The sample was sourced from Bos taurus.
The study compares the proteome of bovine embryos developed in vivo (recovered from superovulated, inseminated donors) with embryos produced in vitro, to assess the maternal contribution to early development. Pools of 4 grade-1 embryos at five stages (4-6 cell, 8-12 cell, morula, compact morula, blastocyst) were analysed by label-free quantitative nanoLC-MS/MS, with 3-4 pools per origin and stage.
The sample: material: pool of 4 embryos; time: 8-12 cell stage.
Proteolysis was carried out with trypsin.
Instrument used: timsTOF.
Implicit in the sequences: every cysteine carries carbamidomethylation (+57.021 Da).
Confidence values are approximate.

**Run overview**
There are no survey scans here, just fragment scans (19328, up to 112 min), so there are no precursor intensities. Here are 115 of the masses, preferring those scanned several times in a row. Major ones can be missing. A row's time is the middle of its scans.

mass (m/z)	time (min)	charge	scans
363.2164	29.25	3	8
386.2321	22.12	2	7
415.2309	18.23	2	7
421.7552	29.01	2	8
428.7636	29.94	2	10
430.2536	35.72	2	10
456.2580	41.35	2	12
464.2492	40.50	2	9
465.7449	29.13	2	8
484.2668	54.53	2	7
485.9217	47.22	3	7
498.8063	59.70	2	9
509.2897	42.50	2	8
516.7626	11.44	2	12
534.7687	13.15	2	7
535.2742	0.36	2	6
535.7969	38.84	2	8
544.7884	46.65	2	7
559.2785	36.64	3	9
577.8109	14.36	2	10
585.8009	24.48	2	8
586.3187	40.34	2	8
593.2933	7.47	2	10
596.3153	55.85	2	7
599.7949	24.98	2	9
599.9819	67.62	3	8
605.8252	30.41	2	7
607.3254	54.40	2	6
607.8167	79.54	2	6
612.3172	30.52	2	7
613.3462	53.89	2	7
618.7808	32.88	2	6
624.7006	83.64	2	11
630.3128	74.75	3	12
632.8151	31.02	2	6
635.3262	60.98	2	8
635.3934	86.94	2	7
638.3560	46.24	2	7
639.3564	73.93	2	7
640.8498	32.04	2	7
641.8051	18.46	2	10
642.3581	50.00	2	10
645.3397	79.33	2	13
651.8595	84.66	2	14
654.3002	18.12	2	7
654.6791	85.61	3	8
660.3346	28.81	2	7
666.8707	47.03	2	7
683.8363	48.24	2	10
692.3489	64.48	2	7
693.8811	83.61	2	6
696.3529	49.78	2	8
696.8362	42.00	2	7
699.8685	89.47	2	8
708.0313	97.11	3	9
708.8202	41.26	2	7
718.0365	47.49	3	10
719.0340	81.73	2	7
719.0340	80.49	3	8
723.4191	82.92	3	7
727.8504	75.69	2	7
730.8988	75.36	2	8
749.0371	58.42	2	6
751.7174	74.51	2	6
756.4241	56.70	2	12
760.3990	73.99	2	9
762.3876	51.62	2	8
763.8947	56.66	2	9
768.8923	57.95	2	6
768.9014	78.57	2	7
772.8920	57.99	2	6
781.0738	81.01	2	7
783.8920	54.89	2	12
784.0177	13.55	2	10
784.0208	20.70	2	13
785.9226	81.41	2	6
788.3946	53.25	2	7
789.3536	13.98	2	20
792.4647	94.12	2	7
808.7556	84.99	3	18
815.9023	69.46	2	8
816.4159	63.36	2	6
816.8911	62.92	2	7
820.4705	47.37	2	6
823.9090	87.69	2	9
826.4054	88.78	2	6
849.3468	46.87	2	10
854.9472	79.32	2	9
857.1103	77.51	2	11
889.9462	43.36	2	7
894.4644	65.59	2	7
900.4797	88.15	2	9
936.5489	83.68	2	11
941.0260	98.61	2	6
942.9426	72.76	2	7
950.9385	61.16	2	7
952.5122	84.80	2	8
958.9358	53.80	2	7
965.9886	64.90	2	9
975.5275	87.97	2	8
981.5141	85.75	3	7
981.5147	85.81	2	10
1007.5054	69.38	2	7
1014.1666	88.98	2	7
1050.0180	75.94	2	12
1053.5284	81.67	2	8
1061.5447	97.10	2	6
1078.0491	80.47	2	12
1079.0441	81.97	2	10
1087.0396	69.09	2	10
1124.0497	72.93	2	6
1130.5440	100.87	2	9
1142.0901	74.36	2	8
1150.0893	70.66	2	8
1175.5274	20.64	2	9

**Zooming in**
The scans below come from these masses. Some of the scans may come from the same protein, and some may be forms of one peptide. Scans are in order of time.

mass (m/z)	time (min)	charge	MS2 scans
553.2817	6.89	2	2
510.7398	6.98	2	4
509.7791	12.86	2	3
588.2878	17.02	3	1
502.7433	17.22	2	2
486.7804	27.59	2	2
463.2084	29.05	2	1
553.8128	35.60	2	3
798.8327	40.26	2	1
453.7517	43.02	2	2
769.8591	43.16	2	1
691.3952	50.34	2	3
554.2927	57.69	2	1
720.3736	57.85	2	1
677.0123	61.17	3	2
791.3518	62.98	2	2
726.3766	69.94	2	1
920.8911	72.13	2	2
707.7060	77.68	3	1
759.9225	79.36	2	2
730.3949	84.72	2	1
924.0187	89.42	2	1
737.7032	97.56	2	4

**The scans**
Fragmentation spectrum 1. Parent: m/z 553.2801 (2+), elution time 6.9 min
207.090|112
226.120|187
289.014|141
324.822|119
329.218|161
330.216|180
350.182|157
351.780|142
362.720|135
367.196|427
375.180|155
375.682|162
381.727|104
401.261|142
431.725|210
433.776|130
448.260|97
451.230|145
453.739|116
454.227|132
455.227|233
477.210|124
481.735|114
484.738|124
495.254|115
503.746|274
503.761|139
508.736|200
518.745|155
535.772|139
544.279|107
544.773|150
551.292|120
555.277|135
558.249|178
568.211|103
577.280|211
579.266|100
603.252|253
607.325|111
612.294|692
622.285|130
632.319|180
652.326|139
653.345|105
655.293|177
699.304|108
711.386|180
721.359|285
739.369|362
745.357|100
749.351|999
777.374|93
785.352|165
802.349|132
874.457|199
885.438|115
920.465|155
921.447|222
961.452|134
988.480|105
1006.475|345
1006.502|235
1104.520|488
Fragment annotation:
mz,ion
749.351,y7
612.294,y6
367.196,y3
739.369,b8
721.359,b8-18
503.746,y10^2
1006.502,y10
431.725,y8^2
226.120,b3-18
375.180,y7^2
544.773,precursor-17^2
451.230,y9-18^2
555.277,y5
454.227,y4
551.292,b6
544.279,precursor-18^2
988.480,y10-18
Interpretation: VSGLHGTSYGK (99%)
Protein: Poly(ADP-ribose) polymerase family member 12 (PARP12, E1B7S1)

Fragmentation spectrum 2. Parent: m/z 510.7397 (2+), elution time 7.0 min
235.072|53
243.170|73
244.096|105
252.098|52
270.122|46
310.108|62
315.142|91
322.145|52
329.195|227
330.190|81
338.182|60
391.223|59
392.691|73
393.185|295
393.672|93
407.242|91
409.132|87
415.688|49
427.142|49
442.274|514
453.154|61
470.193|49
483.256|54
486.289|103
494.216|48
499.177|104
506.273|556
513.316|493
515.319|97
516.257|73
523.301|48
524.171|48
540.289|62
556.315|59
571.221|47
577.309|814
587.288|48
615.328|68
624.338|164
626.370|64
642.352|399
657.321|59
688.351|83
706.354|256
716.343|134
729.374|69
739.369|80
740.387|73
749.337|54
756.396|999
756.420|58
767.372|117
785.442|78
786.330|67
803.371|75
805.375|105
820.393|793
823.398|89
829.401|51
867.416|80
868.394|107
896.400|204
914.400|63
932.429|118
Fragment annotation:
mz,ion
756.396,y7-64
577.309,y5
820.393,y7
506.273,y4
442.274,y4-64
642.352,y6-64
393.185,y3
706.354,y6
803.371,y7-17
427.142,b4-17
Interpretation: AENEALAM[+15.9949]R (99%)
Protein: B-cell receptor-associated protein (BCAP31, Q5E9F1)

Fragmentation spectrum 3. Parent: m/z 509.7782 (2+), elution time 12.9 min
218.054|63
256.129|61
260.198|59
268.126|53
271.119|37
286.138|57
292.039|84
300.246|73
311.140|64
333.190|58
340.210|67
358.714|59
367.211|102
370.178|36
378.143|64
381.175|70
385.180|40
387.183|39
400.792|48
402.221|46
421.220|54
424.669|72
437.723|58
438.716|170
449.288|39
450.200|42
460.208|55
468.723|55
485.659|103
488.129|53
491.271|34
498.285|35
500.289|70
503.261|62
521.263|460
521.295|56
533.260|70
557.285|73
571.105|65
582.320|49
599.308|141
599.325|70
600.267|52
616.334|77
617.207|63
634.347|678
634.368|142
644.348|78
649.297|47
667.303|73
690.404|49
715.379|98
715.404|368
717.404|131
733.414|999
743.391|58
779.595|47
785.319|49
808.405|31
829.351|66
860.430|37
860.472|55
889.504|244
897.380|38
Fragment annotation: no assignments
Interpretation: no reliable match

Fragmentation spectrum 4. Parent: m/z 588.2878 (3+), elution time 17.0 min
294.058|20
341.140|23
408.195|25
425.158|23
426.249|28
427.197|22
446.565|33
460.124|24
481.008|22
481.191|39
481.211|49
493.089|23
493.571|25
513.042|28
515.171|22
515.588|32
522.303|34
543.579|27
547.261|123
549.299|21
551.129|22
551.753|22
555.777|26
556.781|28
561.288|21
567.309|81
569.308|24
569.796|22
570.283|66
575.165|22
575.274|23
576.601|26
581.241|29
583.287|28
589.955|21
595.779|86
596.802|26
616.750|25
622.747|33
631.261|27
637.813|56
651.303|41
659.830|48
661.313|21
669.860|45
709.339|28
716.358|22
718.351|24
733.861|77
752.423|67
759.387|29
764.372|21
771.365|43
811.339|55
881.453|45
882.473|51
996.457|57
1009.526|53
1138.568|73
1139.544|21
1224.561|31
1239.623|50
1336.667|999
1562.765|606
Fragment annotation:
mz,ion
1336.667,y13
1562.765,y15
567.309,y5
1138.568,y11
752.423,y7
811.339,b8
1009.526,y10
1239.623,y12
659.830,y13-18^2
881.453,y8
569.796,y11^2
549.299,y5-18
Interpretation: AEPEPTEGAEGKPEPPK (99%)
Protein: Brain acid soluble protein 1 (BASP1, P80724)

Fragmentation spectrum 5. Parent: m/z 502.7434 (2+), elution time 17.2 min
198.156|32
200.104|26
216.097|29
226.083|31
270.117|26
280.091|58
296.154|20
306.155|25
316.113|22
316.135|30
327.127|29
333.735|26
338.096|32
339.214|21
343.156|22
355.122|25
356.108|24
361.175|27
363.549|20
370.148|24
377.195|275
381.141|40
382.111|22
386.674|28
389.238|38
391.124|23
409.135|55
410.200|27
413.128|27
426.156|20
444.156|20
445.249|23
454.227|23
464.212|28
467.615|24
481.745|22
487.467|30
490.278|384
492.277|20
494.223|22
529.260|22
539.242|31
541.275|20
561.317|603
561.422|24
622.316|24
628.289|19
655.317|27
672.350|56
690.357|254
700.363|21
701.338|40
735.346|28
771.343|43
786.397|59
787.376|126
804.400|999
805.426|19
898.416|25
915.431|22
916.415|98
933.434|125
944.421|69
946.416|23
Compared with scan 2, the neutral mass is about 15.99 Da lighter. Moved by the same mass: scan 2's y3 to 377.195, y4 to 490.278, y5 to 561.317, y6 to 690.357, y7 to 804.400.
Fragment annotation:
mz,ion
804.400,y7
561.317,y5
490.278,y4
377.195,y3
690.357,y6
787.376,y7-17
933.434,y8
916.415,y8-17
786.397,y7-18
672.350,y6-18
306.155,y2
915.431,y8-18
494.223,precursor-17^2
426.156,b4-18
628.289,b6
Interpretation: AENEALAMR (99%)
Protein: B-cell receptor-associated protein (BCAP31, Q5E9F1)

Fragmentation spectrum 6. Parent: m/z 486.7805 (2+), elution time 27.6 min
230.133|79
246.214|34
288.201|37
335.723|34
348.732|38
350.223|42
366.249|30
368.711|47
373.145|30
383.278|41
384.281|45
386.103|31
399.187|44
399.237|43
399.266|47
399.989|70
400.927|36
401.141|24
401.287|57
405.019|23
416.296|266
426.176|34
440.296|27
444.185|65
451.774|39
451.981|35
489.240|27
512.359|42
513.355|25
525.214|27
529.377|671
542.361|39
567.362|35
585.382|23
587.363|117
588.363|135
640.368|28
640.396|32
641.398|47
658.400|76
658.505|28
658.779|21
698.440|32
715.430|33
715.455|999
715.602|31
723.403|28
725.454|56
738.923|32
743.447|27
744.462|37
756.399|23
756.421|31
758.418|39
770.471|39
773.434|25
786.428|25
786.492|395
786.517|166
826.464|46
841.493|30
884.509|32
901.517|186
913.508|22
Fragment annotation:
mz,ion
715.455,y5
529.377,y4
786.492,y6
416.296,y3
901.517,y7
444.185,b4
399.266,y3-17
426.176,b4-18
373.145,int(DAW)
Interpretation: ADAWLLRK (99%)
Protein: Transmembrane protein 160 (TMEM160, Q24JY6)

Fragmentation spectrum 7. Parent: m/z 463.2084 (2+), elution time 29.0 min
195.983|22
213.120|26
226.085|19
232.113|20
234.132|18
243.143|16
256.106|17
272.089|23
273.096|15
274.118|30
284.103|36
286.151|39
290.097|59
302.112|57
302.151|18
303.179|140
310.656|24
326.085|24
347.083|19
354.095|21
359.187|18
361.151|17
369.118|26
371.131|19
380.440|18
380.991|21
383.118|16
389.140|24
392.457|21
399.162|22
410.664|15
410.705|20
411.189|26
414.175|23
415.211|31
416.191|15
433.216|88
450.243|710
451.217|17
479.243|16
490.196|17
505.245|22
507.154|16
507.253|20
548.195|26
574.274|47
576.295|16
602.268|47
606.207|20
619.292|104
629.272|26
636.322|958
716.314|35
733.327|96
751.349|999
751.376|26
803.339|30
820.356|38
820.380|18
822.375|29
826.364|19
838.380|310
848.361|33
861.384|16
Fragment annotation:
mz,ion
751.349,y5
636.322,y4
450.243,y3
838.380,y6
303.179,y2
619.292,y4-17
433.216,y3-17
290.097,b3
302.112,int(DW)
286.151,y2-17
274.118,int(DW-28)
272.089,b3-18
Interpretation: SSDWFQR (99%)
Protein: Transducin-like enhancer protein 6 (TLE6, A0AAA9ST08)

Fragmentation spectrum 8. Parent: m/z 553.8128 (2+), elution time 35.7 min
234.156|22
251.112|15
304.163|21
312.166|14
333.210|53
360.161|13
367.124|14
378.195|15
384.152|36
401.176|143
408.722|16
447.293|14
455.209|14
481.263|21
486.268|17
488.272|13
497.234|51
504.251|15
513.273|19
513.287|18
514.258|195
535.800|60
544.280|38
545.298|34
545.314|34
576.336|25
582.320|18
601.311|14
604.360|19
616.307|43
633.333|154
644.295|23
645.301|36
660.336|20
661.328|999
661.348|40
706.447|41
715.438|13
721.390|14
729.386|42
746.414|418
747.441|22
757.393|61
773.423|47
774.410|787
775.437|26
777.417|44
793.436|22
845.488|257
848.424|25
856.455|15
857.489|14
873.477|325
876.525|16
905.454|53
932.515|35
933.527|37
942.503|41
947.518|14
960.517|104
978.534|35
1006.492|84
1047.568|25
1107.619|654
Fragment annotation:
mz,ion
661.328,b5
774.410,b6
746.414,a6
873.477,b7
845.488,a7
514.258,b4
633.333,a5
401.176,b3
960.517,b8
333.210,y3
497.234,b4-17
706.447,y6
942.503,b8-18
384.152,b3-17
932.515,a8
545.298,precursor-17^2
576.336,y5-17
644.295,b5-17
486.268,a4
856.455,b7-17
Interpretation: REDLFIVSK (99%)
Protein: Aldo-keto reductase family 1 member B1 (AKR1B1, P16116)

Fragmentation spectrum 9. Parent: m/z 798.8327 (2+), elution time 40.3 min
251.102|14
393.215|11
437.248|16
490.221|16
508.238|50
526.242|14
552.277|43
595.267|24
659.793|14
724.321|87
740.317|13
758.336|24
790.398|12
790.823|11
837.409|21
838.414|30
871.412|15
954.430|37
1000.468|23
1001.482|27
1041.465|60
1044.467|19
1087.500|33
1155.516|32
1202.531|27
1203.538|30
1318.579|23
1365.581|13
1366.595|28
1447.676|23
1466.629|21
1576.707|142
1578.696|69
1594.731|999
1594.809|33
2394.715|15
Fragment annotation:
mz,ion
1041.465,y9
508.238,y4-18
954.430,y8
1155.516,y10
1318.579,y11
526.242,y4
659.793,y11^2
251.102,a2
Interpretation: YDYNSGEELESYK (90%)
Protein: Serine-threonine kinase receptor-associated protein (STRAP, Q5E959)
Another precursor seems to contribute: KTYDSYLGDDYVR, charge 2, m/z 797.87; its peaks: y3 437.248, y4 552.277, b5 595.267, y6 724.321, b6 758.336, y7 837.409, b7 871.412, y8 1000.468, y9 1087.500, y10 1202.531, y11 1365.581, y12 1466.629

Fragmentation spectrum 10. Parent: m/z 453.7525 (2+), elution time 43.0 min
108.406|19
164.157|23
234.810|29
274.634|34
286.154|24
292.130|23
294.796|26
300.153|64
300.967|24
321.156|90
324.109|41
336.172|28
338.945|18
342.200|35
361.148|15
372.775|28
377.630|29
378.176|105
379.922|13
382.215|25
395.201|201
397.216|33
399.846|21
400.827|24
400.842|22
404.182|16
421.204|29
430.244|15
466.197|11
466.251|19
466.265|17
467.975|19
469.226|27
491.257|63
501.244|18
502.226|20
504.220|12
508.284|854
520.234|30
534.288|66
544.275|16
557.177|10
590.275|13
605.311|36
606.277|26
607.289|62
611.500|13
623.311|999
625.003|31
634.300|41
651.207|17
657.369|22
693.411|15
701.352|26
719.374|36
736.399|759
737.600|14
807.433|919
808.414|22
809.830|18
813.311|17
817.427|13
Fragment annotation:
mz,ion
623.311,y5
807.433,y7
508.284,y4
736.399,y6
395.201,y3
378.176,y3-17
321.156,y2-17
300.153,int(AID)
491.257,y4-17
719.374,y6-17
342.200,int(IDL)
Interpretation: VAIDLGYR (99%)
Protein: Aldo-keto reductase family 1 member B1 (AKR1B1, P16116)

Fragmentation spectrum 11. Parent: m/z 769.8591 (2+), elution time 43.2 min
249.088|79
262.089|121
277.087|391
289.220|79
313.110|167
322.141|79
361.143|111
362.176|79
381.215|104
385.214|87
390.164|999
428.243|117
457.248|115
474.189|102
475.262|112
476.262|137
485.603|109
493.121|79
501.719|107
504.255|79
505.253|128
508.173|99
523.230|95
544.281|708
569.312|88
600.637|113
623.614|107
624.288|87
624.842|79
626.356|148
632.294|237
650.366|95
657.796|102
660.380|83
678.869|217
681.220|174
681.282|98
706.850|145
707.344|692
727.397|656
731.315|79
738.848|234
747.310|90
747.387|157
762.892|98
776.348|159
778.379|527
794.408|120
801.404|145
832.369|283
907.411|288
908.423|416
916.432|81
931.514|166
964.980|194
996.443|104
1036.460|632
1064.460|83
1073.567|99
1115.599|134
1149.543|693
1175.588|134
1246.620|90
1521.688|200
Fragment annotation:
mz,ion
390.164,b3
544.281,y5
1149.543,y10
707.344,y6
1036.460,y9
778.379,y7
277.087,b2
907.411,y8
832.369,b7
632.294,b5
457.248,y4
1064.460,b9-18
249.088,a2
362.176,a3
Interpretation: M[+15.9949]ELIEEAYSNPAR (99%)
Protein: Poly(ADP-ribose) polymerase family member 12 (PARP12, E1B7S1)

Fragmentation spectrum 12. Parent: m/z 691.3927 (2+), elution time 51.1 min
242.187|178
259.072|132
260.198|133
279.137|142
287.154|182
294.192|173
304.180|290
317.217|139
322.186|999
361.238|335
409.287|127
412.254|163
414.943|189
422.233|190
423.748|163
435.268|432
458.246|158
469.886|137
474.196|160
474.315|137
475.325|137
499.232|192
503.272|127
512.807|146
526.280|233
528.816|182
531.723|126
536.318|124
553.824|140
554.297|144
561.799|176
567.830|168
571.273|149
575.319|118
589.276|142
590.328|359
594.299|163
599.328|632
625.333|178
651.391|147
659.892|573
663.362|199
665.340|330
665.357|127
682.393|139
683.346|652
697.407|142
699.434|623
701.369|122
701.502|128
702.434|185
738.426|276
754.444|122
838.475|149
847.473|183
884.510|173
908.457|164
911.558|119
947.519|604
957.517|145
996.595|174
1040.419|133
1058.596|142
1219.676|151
Fragment annotation:
mz,ion
322.186,b3
683.346,b6
599.328,y10^2
699.434,y6
947.519,y8
435.268,b4
590.328,y10-18^2
361.238,y3
665.340,b6-18
304.180,b3-18
499.232,int(HLTM[+15.9949])
242.187,y2-18
561.799,b10^2
996.595,y9-64
294.192,a3
908.457,b8
423.748,y7^2
474.196,int(TM[+15.9949]PQ)
1058.596,b10-64
682.393,precursor-18^2
260.198,y2
536.318,b5
Interpretation: AIHLTM[+15.9949]PQLTLK (99%)
Protein: Angiotensinogen (AGT, P01017)

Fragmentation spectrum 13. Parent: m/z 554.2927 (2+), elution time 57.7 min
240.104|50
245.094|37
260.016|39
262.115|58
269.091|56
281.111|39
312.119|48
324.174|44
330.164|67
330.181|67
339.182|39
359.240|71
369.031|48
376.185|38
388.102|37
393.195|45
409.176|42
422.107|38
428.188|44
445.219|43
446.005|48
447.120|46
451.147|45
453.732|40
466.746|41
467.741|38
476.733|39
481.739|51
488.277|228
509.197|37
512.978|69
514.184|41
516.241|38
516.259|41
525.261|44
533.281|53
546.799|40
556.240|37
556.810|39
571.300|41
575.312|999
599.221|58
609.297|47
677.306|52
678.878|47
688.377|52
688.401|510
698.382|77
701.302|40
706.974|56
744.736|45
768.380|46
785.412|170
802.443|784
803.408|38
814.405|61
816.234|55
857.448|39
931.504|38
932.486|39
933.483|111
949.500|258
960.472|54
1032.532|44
Fragment annotation:
mz,ion
575.312,y5
802.443,y7
688.401,y6
949.500,y8
488.277,y4
785.412,y7-17
933.483,b9
359.240,y3
330.164,int(LSE)
533.281,b5
466.746,y8-17^2
932.486,y8-17
516.241,b5-17
931.504,y8-18
Interpretation: SAFNLSELAR (99%)
Protein: Perilipin-2 (PLIN2, Q9TUM6)

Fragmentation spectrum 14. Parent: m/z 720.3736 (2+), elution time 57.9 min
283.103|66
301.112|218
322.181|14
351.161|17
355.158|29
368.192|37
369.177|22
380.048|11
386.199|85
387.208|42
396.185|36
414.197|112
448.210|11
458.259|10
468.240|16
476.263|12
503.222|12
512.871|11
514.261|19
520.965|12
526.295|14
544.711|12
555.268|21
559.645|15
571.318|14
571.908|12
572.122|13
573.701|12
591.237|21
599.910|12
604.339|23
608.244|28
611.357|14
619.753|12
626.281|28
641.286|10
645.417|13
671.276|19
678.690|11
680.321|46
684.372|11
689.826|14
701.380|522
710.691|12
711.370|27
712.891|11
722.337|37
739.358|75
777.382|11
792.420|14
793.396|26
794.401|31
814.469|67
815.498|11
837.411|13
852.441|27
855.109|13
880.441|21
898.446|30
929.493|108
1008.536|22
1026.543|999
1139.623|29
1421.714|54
Fragment annotation:
mz,ion
1026.543,y9
701.380,y6
301.112,b3
414.197,b4
929.493,y8
739.358,b7
814.469,y7
283.103,b3-18
680.321,int(PDIPQE)
722.337,b7-17
396.185,b4-18
1139.623,y10
355.158,int(PQE)
626.281,b6
711.370,precursor-18^2
604.339,y5
1008.536,y9-18
468.240,int(IPQE)
476.263,y4
458.259,y4-18
Interpretation: EGNLPDIPQELSK (99%)
Protein: Wee1-like protein kinase (WEE2, A0AAA9TMY2)

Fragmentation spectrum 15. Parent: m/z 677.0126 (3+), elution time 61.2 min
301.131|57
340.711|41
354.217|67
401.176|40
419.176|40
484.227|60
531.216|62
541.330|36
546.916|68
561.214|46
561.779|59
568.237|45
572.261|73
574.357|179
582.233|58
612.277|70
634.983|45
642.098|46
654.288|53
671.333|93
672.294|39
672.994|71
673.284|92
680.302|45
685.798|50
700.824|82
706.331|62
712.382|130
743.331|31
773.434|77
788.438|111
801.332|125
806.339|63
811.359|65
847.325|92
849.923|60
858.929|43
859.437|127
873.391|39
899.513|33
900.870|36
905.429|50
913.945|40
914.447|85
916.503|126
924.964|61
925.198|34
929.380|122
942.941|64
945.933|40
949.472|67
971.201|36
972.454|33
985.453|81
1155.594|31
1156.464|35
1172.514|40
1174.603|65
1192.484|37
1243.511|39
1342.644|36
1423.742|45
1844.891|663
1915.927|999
Fragment annotation:
mz,ion
1915.927,y16
1844.891,y15
574.357,y5
712.382,y12^2
916.503,y8
788.438,y7
671.333,precursor-17^3
914.447,y15-17^2
985.453,b8
612.277,b10-18^2
949.472,y16-18^2
484.227,b8-18^2
849.923,y14-17^2
1423.742,y12
913.945,y15-18^2
1155.594,y10-18
743.331,b6
Interpretation: IAEEYHLEQQDVNSLLK (99%)
Protein: NADH dehydrogenase [ubiquinone] 1 alpha subcomplex assembly factor 4 (NDUFAF4, A4FUH5)

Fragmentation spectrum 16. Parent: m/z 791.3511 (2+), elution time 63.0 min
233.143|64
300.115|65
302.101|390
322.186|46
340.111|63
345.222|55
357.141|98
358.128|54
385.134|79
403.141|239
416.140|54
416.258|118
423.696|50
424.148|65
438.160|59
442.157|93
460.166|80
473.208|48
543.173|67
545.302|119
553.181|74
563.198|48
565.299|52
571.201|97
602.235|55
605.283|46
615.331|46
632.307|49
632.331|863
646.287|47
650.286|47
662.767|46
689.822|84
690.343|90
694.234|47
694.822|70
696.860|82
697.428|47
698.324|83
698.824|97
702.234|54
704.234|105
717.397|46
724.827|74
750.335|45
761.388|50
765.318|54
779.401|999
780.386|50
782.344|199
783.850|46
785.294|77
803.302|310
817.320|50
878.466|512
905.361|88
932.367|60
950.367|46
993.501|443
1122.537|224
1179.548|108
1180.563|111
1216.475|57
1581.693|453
Fragment annotation:
mz,ion
779.401,y7
632.331,y6
878.466,y8
1581.693,precursor
993.501,y9
302.101,b3
803.302,b8
403.141,b4
1122.537,y10
782.344,precursor-18^2
545.302,y5
416.258,y4
1179.548,y11
704.234,b7
571.201,b6-18
698.824,y13^2 13C
442.157,b5-18
698.324,y13^2
460.166,b5
385.134,b4-18
785.294,b8-18
932.367,b9-18
345.222,y3
761.388,y7-18
950.367,b9
Interpretation: GEDTGEDVFSEALGR (99%)
Protein: LGP1 homolog (D11LGP1, Q0V7N5)

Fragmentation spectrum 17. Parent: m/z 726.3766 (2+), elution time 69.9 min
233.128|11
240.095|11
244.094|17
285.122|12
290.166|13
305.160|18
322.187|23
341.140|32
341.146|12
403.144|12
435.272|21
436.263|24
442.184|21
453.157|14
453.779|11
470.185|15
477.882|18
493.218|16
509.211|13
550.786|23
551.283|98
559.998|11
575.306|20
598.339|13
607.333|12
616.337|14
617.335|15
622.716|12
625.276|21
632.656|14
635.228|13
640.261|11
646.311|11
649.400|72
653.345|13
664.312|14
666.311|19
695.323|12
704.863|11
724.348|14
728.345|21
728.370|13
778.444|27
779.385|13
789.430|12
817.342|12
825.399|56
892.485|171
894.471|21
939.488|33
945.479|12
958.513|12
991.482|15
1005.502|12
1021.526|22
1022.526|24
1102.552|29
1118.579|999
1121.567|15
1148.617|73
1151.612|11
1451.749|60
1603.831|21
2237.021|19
Fragment annotation:
mz,ion
1118.579,y9
892.485,y7
551.283,y9-17^2
649.400,y5
1451.749,precursor
778.444,y6
1022.526,y8 13C
550.786,y9-18^2
322.187,y2
1021.526,y8
435.272,y3
305.160,y2-17
244.094,int(EN)
470.185,int(PENE)
616.337,y10^2
607.333,y10-18^2
341.146,int(PEN)
Interpretation: YGIPENETLIFR (99%)
Protein: 2-acylglycerol O-acyltransferase 1 (MOGAT1, Q70VZ7)

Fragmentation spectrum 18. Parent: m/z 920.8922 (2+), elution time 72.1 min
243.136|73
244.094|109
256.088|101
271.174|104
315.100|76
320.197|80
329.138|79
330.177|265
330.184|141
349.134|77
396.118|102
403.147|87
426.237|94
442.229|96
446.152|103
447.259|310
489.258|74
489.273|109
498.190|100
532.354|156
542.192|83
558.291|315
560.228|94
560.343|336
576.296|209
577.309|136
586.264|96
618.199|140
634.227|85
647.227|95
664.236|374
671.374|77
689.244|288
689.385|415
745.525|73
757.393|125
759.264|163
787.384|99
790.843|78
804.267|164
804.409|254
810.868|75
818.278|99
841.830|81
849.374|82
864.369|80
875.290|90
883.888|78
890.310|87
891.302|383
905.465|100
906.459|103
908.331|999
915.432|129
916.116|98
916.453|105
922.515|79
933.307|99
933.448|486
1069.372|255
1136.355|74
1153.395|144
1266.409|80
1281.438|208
Fragment annotation:
mz,ion
908.331,y8
933.448,b8
689.385,b6
891.302,y8-17
664.236,y6
560.343,b5
447.259,b4
804.409,b7
1281.438,y11
330.184,b3-18
915.432,b8-18
244.094,y2-18
489.273,int(FVLE)
446.152,y4-18
647.227,int(PM[+15.9949]EADS)
403.147,int(EADS)
890.310,y8-18
320.197,a3
349.134,y3
671.374,b6-18
Interpretation: LSFVLEDEPM[+15.9949]EADSEN (90%)
Protein: Erlin-2 (ERLIN2, Q1RMU4)

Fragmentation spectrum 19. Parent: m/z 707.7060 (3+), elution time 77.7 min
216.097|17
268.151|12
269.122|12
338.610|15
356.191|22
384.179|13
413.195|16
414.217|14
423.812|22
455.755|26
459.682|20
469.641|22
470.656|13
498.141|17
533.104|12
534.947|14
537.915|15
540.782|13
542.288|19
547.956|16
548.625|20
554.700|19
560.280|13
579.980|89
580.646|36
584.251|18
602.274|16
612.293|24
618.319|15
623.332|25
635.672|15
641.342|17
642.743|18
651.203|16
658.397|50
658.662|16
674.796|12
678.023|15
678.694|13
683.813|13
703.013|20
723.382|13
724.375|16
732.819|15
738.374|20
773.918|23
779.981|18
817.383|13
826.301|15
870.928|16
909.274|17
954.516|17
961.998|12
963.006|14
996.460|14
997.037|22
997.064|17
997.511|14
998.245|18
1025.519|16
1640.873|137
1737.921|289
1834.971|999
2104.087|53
Fragment annotation:
mz,ion
1834.971,y16
1737.921,y15
1640.873,y14
658.397,y5
623.332,int(PPVSEL)
997.037,y18^2
641.342,y17^3
216.097,int(GAS)
1025.519,y19^2
414.217,y7-17^2
560.280,b7-18
269.122,b4-18
Interpretation: AGASPPPVSELDRADAWLLR (90%)
Protein: Transmembrane protein 160 (TMEM160, Q24JY6)

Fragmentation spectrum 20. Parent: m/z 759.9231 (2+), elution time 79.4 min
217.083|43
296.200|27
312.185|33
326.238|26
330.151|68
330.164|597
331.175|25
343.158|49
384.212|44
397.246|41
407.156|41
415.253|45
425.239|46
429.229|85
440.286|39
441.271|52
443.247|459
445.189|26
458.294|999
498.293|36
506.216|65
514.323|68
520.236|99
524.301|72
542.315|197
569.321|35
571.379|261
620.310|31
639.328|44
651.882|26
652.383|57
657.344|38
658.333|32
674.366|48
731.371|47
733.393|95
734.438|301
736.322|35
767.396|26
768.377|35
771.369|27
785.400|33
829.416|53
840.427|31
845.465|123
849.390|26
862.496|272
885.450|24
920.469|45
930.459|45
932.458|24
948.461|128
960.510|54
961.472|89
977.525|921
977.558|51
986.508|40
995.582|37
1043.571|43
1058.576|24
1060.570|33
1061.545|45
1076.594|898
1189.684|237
Fragment annotation:
mz,ion
458.294,y4
977.525,y8
1076.594,y9
330.164,b3
443.247,b4
734.438,y6
862.496,y7
571.379,y5
1189.684,y10
542.315,b5
948.461,b8
845.465,y7-17
520.236,int(DQYL)
524.301,b5-18
514.323,a5
441.271,y4-17
343.158,int(VDQ)
425.239,b4-18
1061.545,b9
930.459,b8-18
415.253,a4
920.469,a8
639.328,b6-18
217.083,b2
407.156,int(DQY)
440.286,y4-18
657.344,b6
768.377,b7-17
785.400,b7
767.396,b7-18
651.882,y11^2
1058.576,y9-18
Interpretation: SELLVDQYLPLTK (99%)
Protein: Perilipin-2 (PLIN2, Q9TUM6)

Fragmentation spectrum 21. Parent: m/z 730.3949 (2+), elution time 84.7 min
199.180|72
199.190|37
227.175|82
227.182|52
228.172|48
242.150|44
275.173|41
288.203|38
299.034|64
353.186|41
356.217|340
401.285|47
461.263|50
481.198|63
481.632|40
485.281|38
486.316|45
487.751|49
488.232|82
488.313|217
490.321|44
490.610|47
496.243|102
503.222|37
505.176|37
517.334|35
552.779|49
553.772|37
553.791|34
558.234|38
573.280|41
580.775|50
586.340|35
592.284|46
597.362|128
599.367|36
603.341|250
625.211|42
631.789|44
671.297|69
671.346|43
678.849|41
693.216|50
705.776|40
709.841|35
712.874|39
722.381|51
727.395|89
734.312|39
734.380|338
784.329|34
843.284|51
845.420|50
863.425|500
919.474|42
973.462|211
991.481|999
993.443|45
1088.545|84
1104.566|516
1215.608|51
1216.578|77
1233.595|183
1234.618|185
Fragment annotation:
mz,ion
991.481,y8
1104.566,y9
863.425,y7
356.217,b3
734.380,y6
603.341,y5
488.313,y4
973.462,y8-18
1233.595,y10
597.362,b5
496.243,y8^2
227.175,b2
1216.578,y10-17
199.180,a2
1215.608,y10-18
845.420,y7-18
552.779,y9^2
401.285,y3
242.150,int(LQ)
288.203,y2
Interpretation: LLELQEMDSLLR (99%)
Protein: Integrin beta (ITGB4, E1B864)

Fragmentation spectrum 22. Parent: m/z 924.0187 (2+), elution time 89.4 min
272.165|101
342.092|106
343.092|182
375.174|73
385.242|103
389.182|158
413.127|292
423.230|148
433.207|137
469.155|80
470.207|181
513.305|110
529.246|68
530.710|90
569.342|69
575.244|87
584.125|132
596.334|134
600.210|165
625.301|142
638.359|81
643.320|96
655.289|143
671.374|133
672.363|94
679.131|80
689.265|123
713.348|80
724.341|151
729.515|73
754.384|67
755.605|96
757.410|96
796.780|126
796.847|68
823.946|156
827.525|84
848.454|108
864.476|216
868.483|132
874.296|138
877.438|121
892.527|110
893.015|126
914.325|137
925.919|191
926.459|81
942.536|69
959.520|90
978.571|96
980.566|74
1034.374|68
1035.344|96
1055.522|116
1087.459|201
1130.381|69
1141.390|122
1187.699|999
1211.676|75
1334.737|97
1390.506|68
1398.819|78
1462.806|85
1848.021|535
Fragment annotation:
mz,ion
1187.699,y10
864.476,y7
389.182,int(LQM[+15.9949])
513.305,b5
385.242,b4
272.165,b3
1334.737,y11
643.320,b6-17
1462.806,y12
Interpretation: IASLQM[+15.9949]PLLNLYLDVK (90%)
Protein: COMM domain containing 8 (COMMD8, F1N7D3)

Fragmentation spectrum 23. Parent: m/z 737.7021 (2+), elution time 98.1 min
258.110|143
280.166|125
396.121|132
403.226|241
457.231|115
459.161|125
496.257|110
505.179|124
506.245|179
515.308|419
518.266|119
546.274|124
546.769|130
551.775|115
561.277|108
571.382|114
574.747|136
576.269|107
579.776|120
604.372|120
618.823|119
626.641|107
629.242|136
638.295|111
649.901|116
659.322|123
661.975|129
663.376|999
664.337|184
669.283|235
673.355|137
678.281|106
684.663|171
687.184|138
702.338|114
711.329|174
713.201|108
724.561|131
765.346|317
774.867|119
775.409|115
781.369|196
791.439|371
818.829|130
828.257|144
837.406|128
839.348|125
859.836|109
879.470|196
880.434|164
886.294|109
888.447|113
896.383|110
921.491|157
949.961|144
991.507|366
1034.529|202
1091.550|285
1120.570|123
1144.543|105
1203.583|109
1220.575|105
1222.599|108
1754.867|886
Fragment annotation: no assignments
Interpretation: no reliable match

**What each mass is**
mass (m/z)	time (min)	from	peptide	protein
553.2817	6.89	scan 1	VSGLHGTSYGK	PARP12
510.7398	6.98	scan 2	AENEALAM[+15.9949]R	BCAP31
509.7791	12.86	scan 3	unlabelled	-
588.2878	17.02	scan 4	AEPEPTEGAEGKPEPPK	BASP1
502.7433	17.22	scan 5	AENEALAMR	BCAP31
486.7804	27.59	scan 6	ADAWLLRK	TMEM160
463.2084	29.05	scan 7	SSDWFQR	TLE6
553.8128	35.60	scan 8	REDLFIVSK	AKR1B1
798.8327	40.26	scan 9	YDYNSGEELESYK	STRAP
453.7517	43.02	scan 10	VAIDLGYR	AKR1B1
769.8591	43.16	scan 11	M[+15.9949]ELIEEAYSNPAR	PARP12
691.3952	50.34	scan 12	AIHLTM[+15.9949]PQLTLK	AGT
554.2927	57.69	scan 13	SAFNLSELAR	PLIN2
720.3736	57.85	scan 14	EGNLPDIPQELSK	WEE2
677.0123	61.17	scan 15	IAEEYHLEQQDVNSLLK	NDUFAF4
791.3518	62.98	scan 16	GEDTGEDVFSEALGR	D11LGP1
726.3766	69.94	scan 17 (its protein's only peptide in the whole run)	YGIPENETLIFR	MOGAT1 (rests on one peptide)
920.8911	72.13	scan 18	LSFVLEDEPM[+15.9949]EADSEN	ERLIN2
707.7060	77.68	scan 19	AGASPPPVSELDRADAWLLR	TMEM160
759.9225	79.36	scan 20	SELLVDQYLPLTK	PLIN2
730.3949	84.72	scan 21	LLELQEMDSLLR	ITGB4
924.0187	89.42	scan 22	IASLQM[+15.9949]PLLNLYLDVK	COMMD8
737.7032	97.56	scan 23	unlabelled	-

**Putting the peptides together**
- Scans 1 and 11: 2 peptides of Poly(ADP-ribose) polymerase family member 12 (PARP12, E1B7S1). These scans cover residues 316-328 and 584-594 of its 702 residues.
- Scans 6 and 19: 2 peptides of Transmembrane protein 160 (TMEM160, Q24JY6). These scans cover residues 45-65 of its 188 residues.
- Scans 8 and 10: 2 peptides of Aldo-keto reductase family 1 member B1 (AKR1B1, P16116). These scans cover residues 33-40 and 69-77 of its 315 residues.
- Scans 13 and 20: 2 peptides of Perilipin-2 (PLIN2, Q9TUM6). These scans cover residues 183-195 and 255-264 of its 450 residues.